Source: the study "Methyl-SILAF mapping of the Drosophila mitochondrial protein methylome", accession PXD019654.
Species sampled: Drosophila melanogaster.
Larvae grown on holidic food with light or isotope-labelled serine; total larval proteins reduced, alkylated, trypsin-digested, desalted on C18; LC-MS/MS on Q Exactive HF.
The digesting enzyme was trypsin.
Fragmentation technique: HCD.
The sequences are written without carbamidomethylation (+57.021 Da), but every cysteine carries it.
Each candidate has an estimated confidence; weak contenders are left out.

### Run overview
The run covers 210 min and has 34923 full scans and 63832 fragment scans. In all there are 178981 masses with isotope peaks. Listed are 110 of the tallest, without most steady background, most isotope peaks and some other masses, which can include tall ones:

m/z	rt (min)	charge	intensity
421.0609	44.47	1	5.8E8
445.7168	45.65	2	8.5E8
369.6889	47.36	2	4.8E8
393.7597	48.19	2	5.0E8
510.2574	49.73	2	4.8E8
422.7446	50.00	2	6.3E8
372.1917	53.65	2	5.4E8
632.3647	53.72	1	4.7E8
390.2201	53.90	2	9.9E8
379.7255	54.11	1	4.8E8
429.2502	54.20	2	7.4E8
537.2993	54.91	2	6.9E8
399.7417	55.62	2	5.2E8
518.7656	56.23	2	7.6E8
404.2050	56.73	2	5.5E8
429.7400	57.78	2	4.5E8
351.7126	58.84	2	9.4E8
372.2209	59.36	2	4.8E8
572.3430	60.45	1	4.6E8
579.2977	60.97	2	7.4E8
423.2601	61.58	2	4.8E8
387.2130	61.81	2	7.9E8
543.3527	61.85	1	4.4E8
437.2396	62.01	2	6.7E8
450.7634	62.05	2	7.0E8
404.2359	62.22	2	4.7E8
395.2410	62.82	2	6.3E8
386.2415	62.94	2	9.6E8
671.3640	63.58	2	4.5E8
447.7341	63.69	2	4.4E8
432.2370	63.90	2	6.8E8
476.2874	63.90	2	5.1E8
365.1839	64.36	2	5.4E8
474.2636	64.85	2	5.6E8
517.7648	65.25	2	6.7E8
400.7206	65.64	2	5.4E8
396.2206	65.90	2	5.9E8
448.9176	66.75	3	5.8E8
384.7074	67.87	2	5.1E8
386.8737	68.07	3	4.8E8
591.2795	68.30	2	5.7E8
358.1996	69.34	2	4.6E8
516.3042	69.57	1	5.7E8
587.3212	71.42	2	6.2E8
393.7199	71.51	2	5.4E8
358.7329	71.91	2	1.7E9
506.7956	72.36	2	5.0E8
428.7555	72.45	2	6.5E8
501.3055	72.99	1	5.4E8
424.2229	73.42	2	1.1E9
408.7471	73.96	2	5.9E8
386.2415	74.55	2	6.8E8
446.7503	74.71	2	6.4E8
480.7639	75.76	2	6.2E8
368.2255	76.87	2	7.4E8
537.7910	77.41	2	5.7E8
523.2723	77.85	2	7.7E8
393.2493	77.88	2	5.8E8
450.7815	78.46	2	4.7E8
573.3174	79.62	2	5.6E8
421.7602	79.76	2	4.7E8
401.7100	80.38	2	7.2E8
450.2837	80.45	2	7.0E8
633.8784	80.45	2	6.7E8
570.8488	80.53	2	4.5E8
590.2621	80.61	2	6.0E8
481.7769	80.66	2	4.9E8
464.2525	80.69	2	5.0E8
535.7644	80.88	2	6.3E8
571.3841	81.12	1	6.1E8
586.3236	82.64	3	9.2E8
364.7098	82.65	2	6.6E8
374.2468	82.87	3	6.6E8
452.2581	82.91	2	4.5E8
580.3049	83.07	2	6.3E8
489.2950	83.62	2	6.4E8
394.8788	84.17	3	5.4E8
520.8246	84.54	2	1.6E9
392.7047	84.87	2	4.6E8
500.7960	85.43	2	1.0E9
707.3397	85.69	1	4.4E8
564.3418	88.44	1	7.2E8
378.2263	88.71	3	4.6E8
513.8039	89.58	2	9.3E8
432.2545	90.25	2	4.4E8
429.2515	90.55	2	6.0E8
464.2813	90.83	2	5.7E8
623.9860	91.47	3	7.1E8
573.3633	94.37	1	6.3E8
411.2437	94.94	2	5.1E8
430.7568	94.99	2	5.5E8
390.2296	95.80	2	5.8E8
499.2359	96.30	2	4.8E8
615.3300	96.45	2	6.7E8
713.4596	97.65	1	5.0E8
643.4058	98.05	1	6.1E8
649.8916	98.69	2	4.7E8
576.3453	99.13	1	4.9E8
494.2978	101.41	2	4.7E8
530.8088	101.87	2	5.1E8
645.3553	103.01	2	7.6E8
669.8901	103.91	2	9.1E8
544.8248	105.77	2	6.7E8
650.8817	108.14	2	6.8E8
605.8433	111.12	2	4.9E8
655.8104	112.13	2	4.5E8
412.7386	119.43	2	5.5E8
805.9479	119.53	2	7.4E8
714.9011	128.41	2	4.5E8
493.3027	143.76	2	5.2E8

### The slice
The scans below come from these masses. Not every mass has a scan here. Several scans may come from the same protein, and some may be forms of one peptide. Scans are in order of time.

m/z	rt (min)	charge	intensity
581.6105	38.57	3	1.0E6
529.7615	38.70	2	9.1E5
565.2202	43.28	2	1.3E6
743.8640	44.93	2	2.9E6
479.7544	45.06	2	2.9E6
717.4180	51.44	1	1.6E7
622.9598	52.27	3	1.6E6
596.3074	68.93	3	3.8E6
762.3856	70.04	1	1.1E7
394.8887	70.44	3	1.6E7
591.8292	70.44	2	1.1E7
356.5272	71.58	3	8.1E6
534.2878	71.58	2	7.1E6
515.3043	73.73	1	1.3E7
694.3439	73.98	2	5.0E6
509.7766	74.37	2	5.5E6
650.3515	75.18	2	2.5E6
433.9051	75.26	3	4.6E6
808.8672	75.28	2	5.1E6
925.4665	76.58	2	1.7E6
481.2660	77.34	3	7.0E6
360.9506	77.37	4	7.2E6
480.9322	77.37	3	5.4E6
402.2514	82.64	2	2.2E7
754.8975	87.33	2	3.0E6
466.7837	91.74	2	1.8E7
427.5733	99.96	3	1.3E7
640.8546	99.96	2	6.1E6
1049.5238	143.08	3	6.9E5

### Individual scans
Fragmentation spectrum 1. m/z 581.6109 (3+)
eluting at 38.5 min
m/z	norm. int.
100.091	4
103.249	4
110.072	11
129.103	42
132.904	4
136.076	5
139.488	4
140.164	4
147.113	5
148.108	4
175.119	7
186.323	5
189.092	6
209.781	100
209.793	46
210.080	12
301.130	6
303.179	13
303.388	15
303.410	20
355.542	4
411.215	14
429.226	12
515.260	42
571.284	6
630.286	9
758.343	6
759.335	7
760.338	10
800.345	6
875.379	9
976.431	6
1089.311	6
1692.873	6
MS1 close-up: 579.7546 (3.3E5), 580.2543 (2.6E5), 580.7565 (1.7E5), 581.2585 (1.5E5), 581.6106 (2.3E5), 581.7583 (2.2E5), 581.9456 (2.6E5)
Peptide matches:
1. KYHPDTNKEDPDAGR	0.90
Peak labels: 515.260 y5+, 411.215 b3-H2O+, 303.179 y3+, 429.226 b3+, 110.072 imm H, 630.286 y6+, 175.119 y1+, 759.335 y7+, 136.076 imm Y

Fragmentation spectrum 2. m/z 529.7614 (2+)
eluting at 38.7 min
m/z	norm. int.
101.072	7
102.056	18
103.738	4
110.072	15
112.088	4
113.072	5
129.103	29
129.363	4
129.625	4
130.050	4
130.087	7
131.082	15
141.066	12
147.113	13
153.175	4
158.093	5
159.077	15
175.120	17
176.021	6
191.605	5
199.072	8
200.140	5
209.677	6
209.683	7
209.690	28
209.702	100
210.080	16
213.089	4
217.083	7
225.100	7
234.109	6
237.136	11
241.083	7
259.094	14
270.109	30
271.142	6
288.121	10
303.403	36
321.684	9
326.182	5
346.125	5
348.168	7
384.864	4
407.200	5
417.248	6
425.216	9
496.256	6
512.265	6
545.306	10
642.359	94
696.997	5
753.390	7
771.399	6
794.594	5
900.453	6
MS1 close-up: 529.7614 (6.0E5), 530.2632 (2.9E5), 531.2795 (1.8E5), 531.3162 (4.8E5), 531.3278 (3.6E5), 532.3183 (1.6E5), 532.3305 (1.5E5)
Peptide matches:
1. ASEEPGAGAAAK	0.99
Peak labels: 642.359 y8+, 270.109 b3-H2O+, 129.103 y1-H2O+, 102.056 imm E, 159.077 b2+, 131.082 a2+, 147.113 y1+, 141.066 b2-H2O+, 288.121 b3+, 545.306 y7+, 425.216 internal-PGAGAA, 321.684 y8++, 130.087 y1-NH3+, 753.390 y9-H2O+, 417.248 y5+, 900.453 y10+, 771.399 y9+, 271.142 internal-AGAA, 346.125 internal-SEE, 200.140 y2-H2O+

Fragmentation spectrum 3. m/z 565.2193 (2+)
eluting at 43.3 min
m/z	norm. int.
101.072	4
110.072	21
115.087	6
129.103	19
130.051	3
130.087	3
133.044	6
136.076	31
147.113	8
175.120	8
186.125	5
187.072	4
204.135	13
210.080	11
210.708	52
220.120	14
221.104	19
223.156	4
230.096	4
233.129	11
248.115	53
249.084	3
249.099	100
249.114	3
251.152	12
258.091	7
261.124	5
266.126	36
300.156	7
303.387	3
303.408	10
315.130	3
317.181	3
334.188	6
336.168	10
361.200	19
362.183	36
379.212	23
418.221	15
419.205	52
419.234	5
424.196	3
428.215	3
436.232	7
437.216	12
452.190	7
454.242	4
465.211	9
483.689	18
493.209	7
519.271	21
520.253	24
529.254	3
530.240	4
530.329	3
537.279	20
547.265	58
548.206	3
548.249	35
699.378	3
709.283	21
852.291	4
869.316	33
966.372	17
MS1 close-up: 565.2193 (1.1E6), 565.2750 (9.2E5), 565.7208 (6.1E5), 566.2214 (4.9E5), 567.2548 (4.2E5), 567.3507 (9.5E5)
Peptide matches:
1. YPCSECEGK	0.99
Peak labels: 869.316 y7+, 136.076 imm Y, 709.283 y6+, 129.103 y1-H2O+, 483.689 y8++, 966.372 y8+, 204.135 y2+, 233.129 a2+, 147.113 y1+, 493.209 y4+, 133.044 imm C(cam), 261.124 b2+, 186.125 y2-H2O+, 852.291 y7-NH3+, 130.087 y1-NH3+

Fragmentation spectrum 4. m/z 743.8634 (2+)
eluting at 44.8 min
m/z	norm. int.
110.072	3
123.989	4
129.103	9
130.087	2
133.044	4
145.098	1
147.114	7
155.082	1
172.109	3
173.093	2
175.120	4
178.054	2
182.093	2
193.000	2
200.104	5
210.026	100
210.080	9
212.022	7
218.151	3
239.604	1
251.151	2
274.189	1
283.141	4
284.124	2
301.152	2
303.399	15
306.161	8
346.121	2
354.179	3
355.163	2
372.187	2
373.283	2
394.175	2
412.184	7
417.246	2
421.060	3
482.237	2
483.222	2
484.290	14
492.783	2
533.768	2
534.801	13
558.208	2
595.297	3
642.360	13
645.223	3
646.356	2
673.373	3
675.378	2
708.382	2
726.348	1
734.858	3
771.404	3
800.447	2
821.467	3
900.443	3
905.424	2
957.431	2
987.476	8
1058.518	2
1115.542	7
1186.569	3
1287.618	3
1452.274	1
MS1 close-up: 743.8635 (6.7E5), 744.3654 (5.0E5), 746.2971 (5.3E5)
Relative to scan 2, the neutral mass is about 428.20 Da heavier. Recurring here: scan 2's y1+, y5+, y8+, y9+ and y10+.
Peptide matches:
1. QATAGASEEPGAGAAAK	0.99
Peak labels: 642.360 y8+, 129.103 y1-H2O+, 987.476 y11+, 147.114 y1+, 412.184 b5-NH3+, 1115.542 y13+, 200.104 b2+, 283.141 b3-H2O+, 354.179 b4-H2O+, 172.109 a2+, 1186.569 y14+, 900.443 y10+, 1287.618 y15+, 734.858 precursor-H2O++, 218.151 y2+, 771.404 y9+, 301.152 b3+, 130.087 y1-NH3+, 355.163 b4-NH3+, 182.093 b2-H2O+, 482.237 b6-H2O+, 1058.518 y12+, 284.124 b3-NH3+, 483.222 b6-NH3+, 417.246 y5+, 372.187 b4+

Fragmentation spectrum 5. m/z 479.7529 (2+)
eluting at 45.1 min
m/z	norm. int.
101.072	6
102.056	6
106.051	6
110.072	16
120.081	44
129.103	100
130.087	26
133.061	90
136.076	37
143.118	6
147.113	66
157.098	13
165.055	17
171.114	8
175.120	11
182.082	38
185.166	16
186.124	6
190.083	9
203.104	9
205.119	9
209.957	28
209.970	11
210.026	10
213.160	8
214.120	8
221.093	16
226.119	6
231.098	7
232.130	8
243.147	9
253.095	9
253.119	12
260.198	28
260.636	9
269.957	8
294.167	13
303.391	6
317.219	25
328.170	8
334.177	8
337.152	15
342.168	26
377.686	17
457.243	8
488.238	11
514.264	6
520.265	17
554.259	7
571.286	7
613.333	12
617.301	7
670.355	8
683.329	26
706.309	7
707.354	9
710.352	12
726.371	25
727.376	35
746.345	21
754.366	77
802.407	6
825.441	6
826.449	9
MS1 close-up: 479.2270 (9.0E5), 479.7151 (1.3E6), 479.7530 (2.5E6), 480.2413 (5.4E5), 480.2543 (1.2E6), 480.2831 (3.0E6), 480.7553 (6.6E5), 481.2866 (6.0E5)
Peptide matches:
1. GVNKDVNVN	0.98
Peak labels: 129.103 a2+, 133.061 y1+, 727.376 b7+, 157.098 b2+, 613.333 b6+, 710.352 b7-NH3+, 826.449 b8+, 243.147 a3+, 457.243 internal-VNKD, 214.120 y2-H2O+, 232.130 y2+, 670.355 y6-H2O+, 802.407 y7+, 514.264 b5+

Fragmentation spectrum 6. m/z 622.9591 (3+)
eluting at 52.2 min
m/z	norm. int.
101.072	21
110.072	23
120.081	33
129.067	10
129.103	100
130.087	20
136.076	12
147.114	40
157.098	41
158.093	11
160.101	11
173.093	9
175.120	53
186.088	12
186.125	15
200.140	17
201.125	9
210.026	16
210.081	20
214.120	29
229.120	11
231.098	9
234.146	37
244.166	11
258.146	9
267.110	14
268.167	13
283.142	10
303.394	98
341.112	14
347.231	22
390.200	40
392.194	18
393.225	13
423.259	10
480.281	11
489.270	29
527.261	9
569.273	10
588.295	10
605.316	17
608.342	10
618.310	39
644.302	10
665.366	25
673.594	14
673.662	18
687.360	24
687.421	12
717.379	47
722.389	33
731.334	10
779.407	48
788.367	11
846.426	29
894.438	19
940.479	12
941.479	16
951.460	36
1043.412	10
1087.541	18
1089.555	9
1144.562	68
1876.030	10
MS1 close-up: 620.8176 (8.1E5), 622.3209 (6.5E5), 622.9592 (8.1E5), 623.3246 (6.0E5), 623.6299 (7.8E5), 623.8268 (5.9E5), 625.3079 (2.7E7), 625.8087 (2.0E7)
Peptide matches:
1. AKEGGGSGSGQGDGGGGGFISK	0.99
Peak labels: 129.103 y1-H2O+, 779.407 y9+, 147.114 y1+, 234.146 y2+, 951.460 y11+, 722.389 y8+, 120.081 imm F, 665.366 y7+, 347.231 y3+, 101.072 imm Q, 130.087 y1-NH3+, 894.438 y10+, 200.140 b2+, 569.273 b7-H2O+, 731.334 b9+, 644.302 b8+, 608.342 y6+

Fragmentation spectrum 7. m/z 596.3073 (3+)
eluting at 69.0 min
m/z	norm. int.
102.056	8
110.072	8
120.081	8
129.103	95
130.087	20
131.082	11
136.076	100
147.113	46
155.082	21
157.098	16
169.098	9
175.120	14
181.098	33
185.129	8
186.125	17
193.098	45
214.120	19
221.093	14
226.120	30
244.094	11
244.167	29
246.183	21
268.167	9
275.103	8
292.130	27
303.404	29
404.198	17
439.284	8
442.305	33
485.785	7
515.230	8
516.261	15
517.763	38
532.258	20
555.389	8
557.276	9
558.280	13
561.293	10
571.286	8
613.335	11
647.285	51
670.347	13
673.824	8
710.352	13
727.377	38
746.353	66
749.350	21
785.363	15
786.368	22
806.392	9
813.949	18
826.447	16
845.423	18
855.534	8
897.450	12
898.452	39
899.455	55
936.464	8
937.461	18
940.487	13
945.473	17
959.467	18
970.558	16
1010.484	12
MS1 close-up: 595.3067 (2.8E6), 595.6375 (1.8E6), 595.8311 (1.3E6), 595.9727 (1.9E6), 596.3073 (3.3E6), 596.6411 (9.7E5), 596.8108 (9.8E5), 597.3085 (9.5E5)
Peptide matches:
1. GVNKDVNVNVVDQCPK isolated at M+2	0.99
Peak labels: 129.103 a2+, 746.353 y6+, 647.285 y5+, 147.113 y1+, 727.377 b7+, 244.167 y2+, 130.087 y1-NH3+, 532.258 y4+, 959.467 y8+, 845.423 y7+, 404.198 y3+, 157.098 b2+, 826.447 b8+, 940.487 b9+, 710.352 b7-NH3+, 613.335 b6+, 806.392 y14-NH3++, 515.230 y4-NH3+

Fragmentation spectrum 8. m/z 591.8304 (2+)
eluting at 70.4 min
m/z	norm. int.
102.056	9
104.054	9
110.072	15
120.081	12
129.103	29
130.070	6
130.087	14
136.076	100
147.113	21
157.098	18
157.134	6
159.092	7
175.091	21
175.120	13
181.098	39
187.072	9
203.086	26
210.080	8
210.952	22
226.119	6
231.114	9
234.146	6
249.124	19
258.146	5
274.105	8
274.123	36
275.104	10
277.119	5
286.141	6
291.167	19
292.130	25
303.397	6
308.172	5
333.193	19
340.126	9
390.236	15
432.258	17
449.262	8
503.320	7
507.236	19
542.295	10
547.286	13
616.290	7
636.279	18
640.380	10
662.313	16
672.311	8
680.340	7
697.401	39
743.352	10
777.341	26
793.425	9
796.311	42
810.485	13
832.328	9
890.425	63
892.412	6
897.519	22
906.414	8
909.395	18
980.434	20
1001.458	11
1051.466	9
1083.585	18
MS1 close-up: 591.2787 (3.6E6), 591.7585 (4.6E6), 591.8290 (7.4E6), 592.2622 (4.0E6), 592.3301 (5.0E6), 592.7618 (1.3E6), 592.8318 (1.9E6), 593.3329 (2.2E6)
Peptide matches:
1. VGESLGHIVGSK	0.99
Peak labels: 697.401 y7+, 129.103 a2+, 897.519 y9+, 147.113 y1+, 291.167 y3+, 1083.585 y11+, 157.098 b2+, 110.072 imm H, 390.236 y4+, 130.087 y1-NH3+, 810.485 y8+, 542.295 y11++, 640.380 y6+, 102.056 imm E, 793.425 b8+, 274.105 internal-GES, 449.262 y9++, 680.340 b7+, 503.320 y5+, 286.141 b3+, 234.146 y2+, 308.172 internal-LGH, 258.146 a3+
Probable co-eluting peptide: MAALCEGMSGR, 2+, precursor 591.76. Ions: 175.120 y1+, 203.086 b2+, 274.123 b3+, 507.236 y5+, 636.279 y6+, 796.311 y7+, 909.395 y8+, 980.434 y9+, 1051.466 y10+

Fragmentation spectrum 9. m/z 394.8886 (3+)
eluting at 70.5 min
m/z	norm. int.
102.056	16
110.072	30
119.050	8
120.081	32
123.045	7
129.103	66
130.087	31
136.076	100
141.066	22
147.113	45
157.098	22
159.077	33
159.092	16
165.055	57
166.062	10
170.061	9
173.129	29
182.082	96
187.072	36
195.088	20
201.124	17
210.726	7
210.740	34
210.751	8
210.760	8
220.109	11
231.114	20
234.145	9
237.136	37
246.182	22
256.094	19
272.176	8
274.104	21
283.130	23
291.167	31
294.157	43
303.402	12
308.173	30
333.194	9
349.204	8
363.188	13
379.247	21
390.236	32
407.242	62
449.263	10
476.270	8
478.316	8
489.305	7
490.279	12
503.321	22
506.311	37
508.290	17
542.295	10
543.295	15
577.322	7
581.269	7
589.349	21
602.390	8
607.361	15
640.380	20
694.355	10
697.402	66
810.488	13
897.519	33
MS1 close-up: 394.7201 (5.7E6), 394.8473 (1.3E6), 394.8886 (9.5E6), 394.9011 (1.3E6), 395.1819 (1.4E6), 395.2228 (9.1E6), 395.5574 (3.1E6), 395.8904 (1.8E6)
Same neutral mass as scan 8, at another charge and at about the same time. The peaks in common include scan 8's y4+, y5+, y6+, y7+, y8+, y9+, y9++ and y11++.
Peptide matches:
1. VGESLGHIVGSK	0.99
Peak labels: 697.402 y7+, 129.103 a2+, 407.242 internal-GHIV, 147.113 y1+, 897.519 y9+, 390.236 y4+, 130.087 y1-NH3+, 291.167 y3+, 110.072 imm H, 308.173 internal-LGH, 503.321 y5+, 157.098 b2+, 274.104 internal-GES, 640.380 y6+, 256.094 internal-GES-H2O, 102.056 imm E, 810.488 y8+, 542.295 y11++, 449.263 y9++, 234.145 y2+, 349.204 y7++

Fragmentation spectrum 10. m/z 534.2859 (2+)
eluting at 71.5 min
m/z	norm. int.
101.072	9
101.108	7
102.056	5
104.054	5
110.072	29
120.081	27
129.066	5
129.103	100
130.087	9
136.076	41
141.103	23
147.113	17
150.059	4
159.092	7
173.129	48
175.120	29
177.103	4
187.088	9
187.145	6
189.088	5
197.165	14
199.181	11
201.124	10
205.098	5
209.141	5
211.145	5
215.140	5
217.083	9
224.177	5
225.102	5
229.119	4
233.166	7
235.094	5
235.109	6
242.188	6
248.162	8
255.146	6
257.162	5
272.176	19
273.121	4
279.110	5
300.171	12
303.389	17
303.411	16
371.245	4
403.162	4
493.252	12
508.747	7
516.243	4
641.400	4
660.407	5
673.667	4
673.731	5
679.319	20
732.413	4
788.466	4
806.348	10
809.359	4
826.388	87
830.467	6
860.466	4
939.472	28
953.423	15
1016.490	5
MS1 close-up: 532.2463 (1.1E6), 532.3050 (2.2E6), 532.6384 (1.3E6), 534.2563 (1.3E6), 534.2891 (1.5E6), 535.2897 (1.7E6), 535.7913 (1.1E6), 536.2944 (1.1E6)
Peptide matches:
1. KIFGEGNFR	0.99
Peak labels: 826.388 y7+, 175.120 y1+, 939.472 y8+, 120.081 imm F, 679.319 y6+, 493.252 y4+, 101.108 a1+, 242.188 b2+, 224.177 b2-H2O+, 102.056 imm E, 371.245 b3-H2O+, 809.359 y7-NH3+

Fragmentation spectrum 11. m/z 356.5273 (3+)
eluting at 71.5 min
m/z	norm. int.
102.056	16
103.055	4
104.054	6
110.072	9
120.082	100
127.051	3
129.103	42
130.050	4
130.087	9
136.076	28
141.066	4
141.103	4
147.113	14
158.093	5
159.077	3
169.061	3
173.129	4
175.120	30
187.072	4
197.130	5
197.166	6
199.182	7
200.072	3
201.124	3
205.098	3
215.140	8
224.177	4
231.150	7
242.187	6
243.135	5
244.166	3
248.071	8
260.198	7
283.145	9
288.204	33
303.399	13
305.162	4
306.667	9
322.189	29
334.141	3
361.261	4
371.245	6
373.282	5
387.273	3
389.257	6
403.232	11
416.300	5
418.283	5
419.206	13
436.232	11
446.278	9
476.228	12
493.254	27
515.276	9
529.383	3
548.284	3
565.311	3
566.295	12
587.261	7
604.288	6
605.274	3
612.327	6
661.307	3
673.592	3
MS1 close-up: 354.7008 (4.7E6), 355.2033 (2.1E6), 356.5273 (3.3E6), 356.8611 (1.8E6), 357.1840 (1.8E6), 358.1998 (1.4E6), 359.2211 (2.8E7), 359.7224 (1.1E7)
The same neutral mass as scan 10, in a different charge state and at about the same time. Shared peaks include that scan's b2+, y1+ and y4+.
Peptide matches:
1. KIFGEGNFR	0.99
Peak labels: 120.082 imm F, 175.120 y1+, 322.189 y2+, 493.254 y4+, 102.056 imm E, 419.206 y3-NH3+, 476.228 y4-NH3+, 436.232 y3+, 446.278 b4+, 371.245 b3-H2O+, 242.187 b2+, 389.257 b3+, 604.288 y5-H2O+, 158.093 y1-NH3+, 418.283 a4+, 305.162 y2-NH3+, 187.072 internal-GE, 361.261 a3+, 224.177 b2-H2O+, 605.274 y5-NH3+, 205.098 internal-FG, 661.307 y6-H2O+, 169.061 internal-GE-H2O, 159.077 internal-GE-CO, 334.141 internal-FGE

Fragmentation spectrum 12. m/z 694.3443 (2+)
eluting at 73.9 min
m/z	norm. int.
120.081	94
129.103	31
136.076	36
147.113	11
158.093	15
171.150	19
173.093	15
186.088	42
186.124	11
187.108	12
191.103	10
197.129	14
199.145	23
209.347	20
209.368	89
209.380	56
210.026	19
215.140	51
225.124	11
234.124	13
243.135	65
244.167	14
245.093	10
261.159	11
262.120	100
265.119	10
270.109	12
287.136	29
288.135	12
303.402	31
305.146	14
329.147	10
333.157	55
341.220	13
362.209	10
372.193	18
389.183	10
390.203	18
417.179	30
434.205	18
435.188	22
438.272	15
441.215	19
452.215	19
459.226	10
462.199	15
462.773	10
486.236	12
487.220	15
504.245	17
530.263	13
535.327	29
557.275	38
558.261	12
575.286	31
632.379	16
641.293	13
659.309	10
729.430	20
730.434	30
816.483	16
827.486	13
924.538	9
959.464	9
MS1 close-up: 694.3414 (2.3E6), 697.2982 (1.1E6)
Peptide matches:
1. DVNVNVVDQCPK isolated at M+1	0.30
Peak labels: 129.103 y1-H2O+, 244.167 y2+, 187.108 a2+, 147.113 y1+, 329.147 b3+, 959.464 y8+

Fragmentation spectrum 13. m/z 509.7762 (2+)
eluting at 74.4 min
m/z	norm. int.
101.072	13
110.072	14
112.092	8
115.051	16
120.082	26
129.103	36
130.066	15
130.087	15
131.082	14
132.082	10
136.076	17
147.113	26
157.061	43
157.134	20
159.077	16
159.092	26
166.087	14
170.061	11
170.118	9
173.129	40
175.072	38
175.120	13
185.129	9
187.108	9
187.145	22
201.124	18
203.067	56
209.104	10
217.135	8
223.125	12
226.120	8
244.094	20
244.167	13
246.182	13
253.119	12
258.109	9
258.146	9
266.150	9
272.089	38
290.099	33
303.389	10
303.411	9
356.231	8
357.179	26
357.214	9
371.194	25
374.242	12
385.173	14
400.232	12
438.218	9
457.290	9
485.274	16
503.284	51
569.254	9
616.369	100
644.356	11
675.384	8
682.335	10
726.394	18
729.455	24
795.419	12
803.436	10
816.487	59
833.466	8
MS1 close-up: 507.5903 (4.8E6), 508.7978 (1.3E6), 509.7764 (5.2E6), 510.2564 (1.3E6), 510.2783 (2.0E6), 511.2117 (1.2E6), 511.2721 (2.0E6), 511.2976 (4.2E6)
Peptide matches:
1. SDSLIEQVK	0.99
Peak labels: 616.369 y5+, 816.487 y7+, 203.067 b2+, 503.284 y4+, 173.129 internal-SL-CO, 272.089 b3-H2O+, 175.072 a2+, 129.103 y1-H2O+, 290.099 b3+, 357.179 internal-EQV, 147.113 y1+, 371.194 internal-IEQ, 729.455 y6+, 201.124 internal-SL, 485.274 y4-H2O+, 130.087 y1-NH3+, 385.173 b4-H2O+, 101.072 imm Q, 246.182 y2+, 374.242 y3+, 400.232 y7-NH3++, 258.109 internal-EQ, 357.214 y3-NH3+, 356.231 y3-H2O+

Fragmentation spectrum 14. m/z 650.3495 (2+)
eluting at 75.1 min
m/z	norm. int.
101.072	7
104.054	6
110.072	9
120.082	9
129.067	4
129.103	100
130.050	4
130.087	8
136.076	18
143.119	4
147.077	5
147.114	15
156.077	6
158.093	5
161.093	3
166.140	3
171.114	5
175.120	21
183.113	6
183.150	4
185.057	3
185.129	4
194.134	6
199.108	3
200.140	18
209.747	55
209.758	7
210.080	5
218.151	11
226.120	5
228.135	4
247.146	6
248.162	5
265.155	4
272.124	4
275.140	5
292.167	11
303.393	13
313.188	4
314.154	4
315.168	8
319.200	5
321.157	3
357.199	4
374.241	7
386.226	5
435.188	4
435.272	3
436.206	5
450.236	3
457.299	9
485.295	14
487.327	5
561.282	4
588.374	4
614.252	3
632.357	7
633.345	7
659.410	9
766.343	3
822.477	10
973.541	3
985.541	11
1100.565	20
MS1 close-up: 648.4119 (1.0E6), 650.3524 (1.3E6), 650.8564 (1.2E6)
Peptide matches:
1. AKDYYATLGVAK	0.90
Peak labels: 129.103 y1-H2O+, 1100.565 y10+, 200.140 b2+, 136.076 imm Y, 147.114 y1+, 218.151 y2+, 985.541 y9+, 822.477 y8+, 659.410 y7+, 315.168 b3+, 130.087 y1-NH3+, 374.241 y4+, 183.113 b2-NH3+, 487.327 y5+, 228.135 internal-GVA, 588.374 y6+

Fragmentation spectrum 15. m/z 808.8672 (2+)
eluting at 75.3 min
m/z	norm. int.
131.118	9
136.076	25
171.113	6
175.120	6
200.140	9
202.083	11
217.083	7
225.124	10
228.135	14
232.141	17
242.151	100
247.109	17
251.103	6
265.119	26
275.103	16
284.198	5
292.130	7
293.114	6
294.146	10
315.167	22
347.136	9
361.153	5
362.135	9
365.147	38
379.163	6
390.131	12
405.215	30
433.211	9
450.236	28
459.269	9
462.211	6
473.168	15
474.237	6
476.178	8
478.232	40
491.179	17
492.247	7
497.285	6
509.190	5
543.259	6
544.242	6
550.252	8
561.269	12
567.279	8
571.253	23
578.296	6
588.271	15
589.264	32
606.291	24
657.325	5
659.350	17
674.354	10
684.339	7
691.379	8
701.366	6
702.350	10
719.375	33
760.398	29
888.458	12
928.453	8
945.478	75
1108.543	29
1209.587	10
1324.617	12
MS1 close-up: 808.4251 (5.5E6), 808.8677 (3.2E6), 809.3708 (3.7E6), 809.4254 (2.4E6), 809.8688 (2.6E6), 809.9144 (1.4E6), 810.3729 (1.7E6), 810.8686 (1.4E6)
Peptide matches:
1. EYDTYGQTAENIGR	0.99
Peak labels: 945.478 y9+, 760.398 y7+, 1108.543 y10+, 265.119 a2+, 136.076 imm Y, 491.179 b4-H2O+, 232.141 y2+, 659.350 y6+, 275.103 b2-H2O+, 390.131 b3-H2O+, 888.458 y8+, 1324.617 y12+, 1209.587 y11+, 459.269 y4+, 928.453 y9-NH3+, 293.114 b2+, 175.120 y1+, 509.190 b4+

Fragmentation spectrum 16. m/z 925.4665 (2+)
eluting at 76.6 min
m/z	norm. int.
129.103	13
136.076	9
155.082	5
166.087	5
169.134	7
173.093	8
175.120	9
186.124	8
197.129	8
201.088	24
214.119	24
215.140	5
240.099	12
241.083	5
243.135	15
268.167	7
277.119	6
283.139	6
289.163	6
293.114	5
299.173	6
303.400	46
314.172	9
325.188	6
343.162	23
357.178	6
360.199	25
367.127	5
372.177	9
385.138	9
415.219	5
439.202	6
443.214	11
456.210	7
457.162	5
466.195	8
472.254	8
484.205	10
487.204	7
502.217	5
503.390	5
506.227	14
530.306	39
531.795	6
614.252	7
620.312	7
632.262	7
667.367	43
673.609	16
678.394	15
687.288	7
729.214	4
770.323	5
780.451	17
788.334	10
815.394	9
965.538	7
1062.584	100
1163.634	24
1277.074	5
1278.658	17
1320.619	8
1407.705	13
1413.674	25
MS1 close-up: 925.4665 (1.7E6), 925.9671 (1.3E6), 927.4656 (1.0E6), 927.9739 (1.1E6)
Peptide matches:
1. AELEEDTPGQIHGIANR	0.90
Peak labels: 1062.584 y10+, 667.367 y6+, 530.306 y5+, 360.199 y3+, 1163.634 y11+, 201.088 b2+, 780.451 y7+, 1278.658 y12+, 243.135 internal-EL, 1407.705 y13+, 443.214 b4+, 788.334 b7+, 314.172 b3+, 175.120 y1+, 372.177 internal-ELE, 1320.619 b12+, 173.093 a2+, 965.538 y9+, 487.204 internal-LEED, 687.288 b6+, 531.795 y10++, 299.173 internal-GQI, 289.163 y2+, 283.139 internal-PGQ, 215.140 internal-EL-CO, 770.323 b7-H2O+, 415.219 a4+, 155.082 internal-PG

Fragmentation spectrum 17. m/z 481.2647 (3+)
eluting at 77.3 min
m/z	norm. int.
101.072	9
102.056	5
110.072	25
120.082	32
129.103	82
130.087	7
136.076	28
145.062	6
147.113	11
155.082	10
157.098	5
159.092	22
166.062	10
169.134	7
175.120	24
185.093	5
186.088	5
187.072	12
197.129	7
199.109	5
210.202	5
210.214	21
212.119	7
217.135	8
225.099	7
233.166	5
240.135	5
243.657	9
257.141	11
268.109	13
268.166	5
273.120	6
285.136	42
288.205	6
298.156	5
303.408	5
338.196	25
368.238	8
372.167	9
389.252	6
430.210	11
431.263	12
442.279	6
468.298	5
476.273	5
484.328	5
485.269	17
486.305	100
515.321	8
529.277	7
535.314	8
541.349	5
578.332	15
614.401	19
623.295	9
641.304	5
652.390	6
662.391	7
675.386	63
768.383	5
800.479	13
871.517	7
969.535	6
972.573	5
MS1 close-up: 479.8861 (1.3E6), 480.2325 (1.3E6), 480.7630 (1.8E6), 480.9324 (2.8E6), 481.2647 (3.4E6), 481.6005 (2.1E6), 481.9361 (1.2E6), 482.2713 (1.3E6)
Peptide matches:
1. FHSPTAWKPTIR isolated at M+1	0.99
Peak labels: 486.305 y4+, 285.136 b2+, 120.082 imm F, 110.072 imm H, 175.120 y1+, 159.092 imm W, 614.401 y5+, 800.479 y6+, 257.141 a2+, 372.167 b3+, 243.657 y4++, 623.295 b6-H2O+, 535.314 y9++, 871.517 y7+, 225.099 internal-HS, 389.252 y3+, 288.205 y2+, 972.573 y8+, 641.304 b6+, 468.298 y4-H2O+, 185.093 internal-SP, 199.109 internal-PT, 157.098 internal-SP-CO

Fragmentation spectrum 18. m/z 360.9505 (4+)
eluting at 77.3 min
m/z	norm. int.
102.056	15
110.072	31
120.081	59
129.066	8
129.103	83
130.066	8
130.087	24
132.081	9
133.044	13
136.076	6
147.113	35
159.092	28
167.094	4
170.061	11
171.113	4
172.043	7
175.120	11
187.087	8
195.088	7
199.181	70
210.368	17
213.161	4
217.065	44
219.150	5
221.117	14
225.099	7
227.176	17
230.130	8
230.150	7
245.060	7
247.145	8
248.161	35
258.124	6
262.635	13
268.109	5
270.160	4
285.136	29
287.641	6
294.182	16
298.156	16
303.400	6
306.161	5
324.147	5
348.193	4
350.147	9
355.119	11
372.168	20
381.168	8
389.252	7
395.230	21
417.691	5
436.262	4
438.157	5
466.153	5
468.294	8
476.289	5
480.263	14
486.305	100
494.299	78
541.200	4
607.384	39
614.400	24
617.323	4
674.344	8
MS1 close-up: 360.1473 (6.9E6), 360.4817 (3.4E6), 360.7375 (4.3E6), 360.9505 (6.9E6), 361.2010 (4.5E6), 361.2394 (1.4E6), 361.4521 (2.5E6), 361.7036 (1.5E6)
Peptide matches:
1. FHSPTAWKPTIR	0.99
Peak labels: 486.305 y4+, 120.081 imm F, 110.072 imm H, 285.136 b2+, 159.092 imm W, 614.400 y5+, 372.168 b3+, 175.120 y1+, 468.294 y4-H2O+, 389.252 y3+, 436.262 y7++

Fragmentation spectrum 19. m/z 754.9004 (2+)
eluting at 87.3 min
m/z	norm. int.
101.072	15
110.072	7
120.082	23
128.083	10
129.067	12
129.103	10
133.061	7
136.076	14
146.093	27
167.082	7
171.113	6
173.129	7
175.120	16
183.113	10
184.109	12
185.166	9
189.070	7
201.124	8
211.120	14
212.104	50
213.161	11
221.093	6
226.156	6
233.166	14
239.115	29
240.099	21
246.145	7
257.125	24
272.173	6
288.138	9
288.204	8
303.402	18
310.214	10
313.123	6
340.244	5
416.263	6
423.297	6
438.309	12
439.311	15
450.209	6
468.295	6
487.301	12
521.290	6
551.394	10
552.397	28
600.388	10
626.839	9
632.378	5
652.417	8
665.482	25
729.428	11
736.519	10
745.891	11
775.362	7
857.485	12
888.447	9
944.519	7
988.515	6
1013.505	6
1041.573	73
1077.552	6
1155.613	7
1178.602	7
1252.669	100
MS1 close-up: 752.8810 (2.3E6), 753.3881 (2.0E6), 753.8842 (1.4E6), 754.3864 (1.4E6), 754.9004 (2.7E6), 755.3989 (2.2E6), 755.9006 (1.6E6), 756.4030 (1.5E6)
Peptide matches:
1. QQPNPSQELAQIR	0.99
Peak labels: 1252.669 y11+, 1041.573 y9+, 212.104 internal-PN, 239.115 b2-H2O+, 257.125 b2+, 240.099 b2-NH3+, 175.120 y1+, 101.072 a1+, 857.485 y7+, 184.109 internal-PN-CO, 487.301 y4+, 729.428 y6+, 745.891 precursor-H2O++, 600.388 y5+, 626.839 y11++, 288.204 y2+, 1155.613 y10+, 944.519 y8+, 450.209 b4-H2O+, 521.290 y9++, 416.263 y3+

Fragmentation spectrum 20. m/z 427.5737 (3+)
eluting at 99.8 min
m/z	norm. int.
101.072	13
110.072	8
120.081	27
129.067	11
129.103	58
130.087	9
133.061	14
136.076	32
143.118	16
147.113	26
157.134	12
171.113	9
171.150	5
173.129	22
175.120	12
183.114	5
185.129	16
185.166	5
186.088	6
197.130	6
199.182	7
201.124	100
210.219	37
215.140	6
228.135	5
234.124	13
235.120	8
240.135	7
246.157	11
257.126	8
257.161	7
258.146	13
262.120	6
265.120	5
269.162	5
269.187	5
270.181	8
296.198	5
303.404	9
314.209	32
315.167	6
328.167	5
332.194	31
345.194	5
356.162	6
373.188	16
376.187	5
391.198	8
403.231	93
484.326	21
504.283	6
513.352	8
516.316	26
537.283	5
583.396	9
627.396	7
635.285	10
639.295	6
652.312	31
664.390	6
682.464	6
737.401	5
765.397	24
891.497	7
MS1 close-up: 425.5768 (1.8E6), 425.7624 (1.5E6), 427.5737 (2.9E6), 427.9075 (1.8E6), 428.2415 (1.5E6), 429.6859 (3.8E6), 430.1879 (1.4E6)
Peptide matches:
1. NFKFDIIAGQK	0.99
Peak labels: 403.231 y4+, 129.103 y1-H2O+, 332.194 y3+, 652.312 b5+, 120.081 imm F, 147.113 y1+, 516.316 y5+, 765.397 b6+, 373.188 b3-NH3+, 258.146 y2-NH3+, 101.072 imm Q, 234.124 a2+, 635.285 b5-NH3+, 130.087 y1-NH3+, 257.126 internal-AGQ, 391.198 internal-KFD, 257.161 y2-H2O+, 891.497 y8+, 504.283 internal-KFDI, 262.120 b2+, 315.167 y3-NH3+, 537.283 b4+, 376.187 internal-FDI, 737.401 a6+

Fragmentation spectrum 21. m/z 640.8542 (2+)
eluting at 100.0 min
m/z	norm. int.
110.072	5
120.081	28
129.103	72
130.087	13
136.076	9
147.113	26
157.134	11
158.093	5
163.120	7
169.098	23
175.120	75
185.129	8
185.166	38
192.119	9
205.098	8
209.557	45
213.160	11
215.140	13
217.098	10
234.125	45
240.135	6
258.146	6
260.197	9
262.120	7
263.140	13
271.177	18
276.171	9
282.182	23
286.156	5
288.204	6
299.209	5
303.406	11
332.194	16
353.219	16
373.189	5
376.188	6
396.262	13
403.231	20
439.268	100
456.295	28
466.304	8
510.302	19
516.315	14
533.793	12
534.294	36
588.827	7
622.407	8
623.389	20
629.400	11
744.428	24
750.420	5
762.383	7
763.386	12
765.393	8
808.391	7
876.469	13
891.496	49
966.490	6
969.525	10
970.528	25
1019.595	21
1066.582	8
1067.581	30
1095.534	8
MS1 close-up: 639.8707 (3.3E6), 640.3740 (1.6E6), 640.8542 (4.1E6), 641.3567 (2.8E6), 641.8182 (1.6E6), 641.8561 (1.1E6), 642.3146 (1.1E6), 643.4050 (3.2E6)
Same neutral mass as scan 20, in a different charge state and at about the same time. The peaks in common include scan 20's b2+, b6+, y1+, y3+, y4+, y5+ and y8+.
Peptide matches:
1. NFKFDIIAGQK	0.99
Peak labels: 129.103 y1-H2O+, 891.496 y8+, 234.125 a2+, 120.081 imm F, 147.113 y1+, 744.428 y7+, 1019.595 y9+, 403.231 y4+, 510.302 y9++, 332.194 y3+, 516.315 y5+, 130.087 y1-NH3+, 629.400 y6+, 765.393 b6+, 262.120 b2+, 376.188 internal-FDI, 258.146 y2-NH3+, 373.189 b3-NH3+

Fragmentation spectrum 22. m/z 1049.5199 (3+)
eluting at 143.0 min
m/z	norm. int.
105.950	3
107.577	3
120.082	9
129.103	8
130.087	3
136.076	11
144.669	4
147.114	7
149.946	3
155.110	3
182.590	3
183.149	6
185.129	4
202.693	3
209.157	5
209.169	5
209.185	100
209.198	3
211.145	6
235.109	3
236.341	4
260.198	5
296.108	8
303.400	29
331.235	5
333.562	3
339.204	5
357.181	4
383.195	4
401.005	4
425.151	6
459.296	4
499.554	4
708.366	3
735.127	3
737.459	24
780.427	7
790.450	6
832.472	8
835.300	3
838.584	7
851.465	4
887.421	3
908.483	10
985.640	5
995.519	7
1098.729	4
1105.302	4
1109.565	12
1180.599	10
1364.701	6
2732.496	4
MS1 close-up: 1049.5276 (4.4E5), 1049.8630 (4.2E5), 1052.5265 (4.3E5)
Peptide matches:
1. GVSYSIEDFLGPLETVEQANSGASYAQALK isolated at M+2	0.70
2. GVSYSIEDFLGPLETVEQ(+0.98)ANSGASYAQALK isolated at M+1	0.20
Either deamidation, or the instrument picked a heavier isotope.
Peak labels for the first candidate: 1109.565 y11+, 136.076 imm Y, 1180.599 y12+, 908.483 y9+, 120.082 imm F, 129.103 a2+, 147.114 y1+, 995.519 y10+, 780.427 y7+, 260.198 y2+, 331.235 y3+, 459.296 y4+, 851.465 y8+, 357.181 internal-VEQ, 130.087 y1-NH3+

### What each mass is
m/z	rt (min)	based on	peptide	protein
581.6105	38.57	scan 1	KYHPDTNKEDPDAGR	l(2)tid
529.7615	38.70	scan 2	ASEEPGAGAAAK	l(2)tid
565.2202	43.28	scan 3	YPCSECEGK	l(2)tid
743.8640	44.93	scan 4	QATAGASEEPGAGAAAK	l(2)tid
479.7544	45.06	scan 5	GVNKDVNVN	l(2)tid
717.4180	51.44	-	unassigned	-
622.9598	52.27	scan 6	AKEGGGSGSGQGDGGGGGFISK	l(2)tid
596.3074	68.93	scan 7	GVNKDVNVNVVDQCPK isolated at M+2	l(2)tid
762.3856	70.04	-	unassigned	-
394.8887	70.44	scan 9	VGESLGHIVGSK	Pisd
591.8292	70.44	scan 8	VGESLGHIVGSK	Pisd
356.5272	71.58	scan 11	KIFGEGNFR	l(2)tid
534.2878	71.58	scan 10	KIFGEGNFR	l(2)tid
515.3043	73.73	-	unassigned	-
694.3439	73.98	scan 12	DVNVNVVDQCPK isolated at M+1 (only a guess)	l(2)tid, if the peptide is right
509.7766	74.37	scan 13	SDSLIEQVK	Pisd
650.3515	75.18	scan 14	AKDYYATLGVAK	l(2)tid
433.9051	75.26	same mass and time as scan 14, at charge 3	AKDYYATLGVAK	l(2)tid
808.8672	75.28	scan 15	EYDTYGQTAENIGR	l(2)tid
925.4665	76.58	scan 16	AELEEDTPGQIHGIANR	l(2)tid
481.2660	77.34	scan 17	FHSPTAWKPTIR isolated at M+1	Pisd
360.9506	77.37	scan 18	FHSPTAWKPTIR	Pisd
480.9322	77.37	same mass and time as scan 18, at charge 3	FHSPTAWKPTIR	Pisd
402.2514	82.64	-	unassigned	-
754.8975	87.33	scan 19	QQPNPSQELAQIR	Pisd
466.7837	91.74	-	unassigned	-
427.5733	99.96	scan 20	NFKFDIIAGQK	Pisd
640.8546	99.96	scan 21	NFKFDIIAGQK	Pisd
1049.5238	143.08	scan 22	GVSYSIEDFLGPLETVEQANSGASYAQALK isolated at M+2 (uncertain)	Pisd

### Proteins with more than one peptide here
- Scans 1, 2, 3, 4, 5, 6, 7, 10, 11, 14, 15 and 16: 11 peptides of DnaJ homolog l(2)tid, mitochondrial (l(2)tid, Q27237). These scans cover residues 63-74, 91-105, 125-138, 174-182, 214-229, 278-286, 421-437, 443-459 and 493-514 of its 520 residues. Scan 12 may belong here too.
- Scans 8, 9, 13, 17, 18, 19, 20, 21 and 22: 6 peptides of Phosphatidylserine decarboxylase proenzyme, mitochondrial (Pisd, Q9VCE0). These scans cover residues 77-89, 230-268, 292-303, 423-433 and 436-447 of its 447 residues.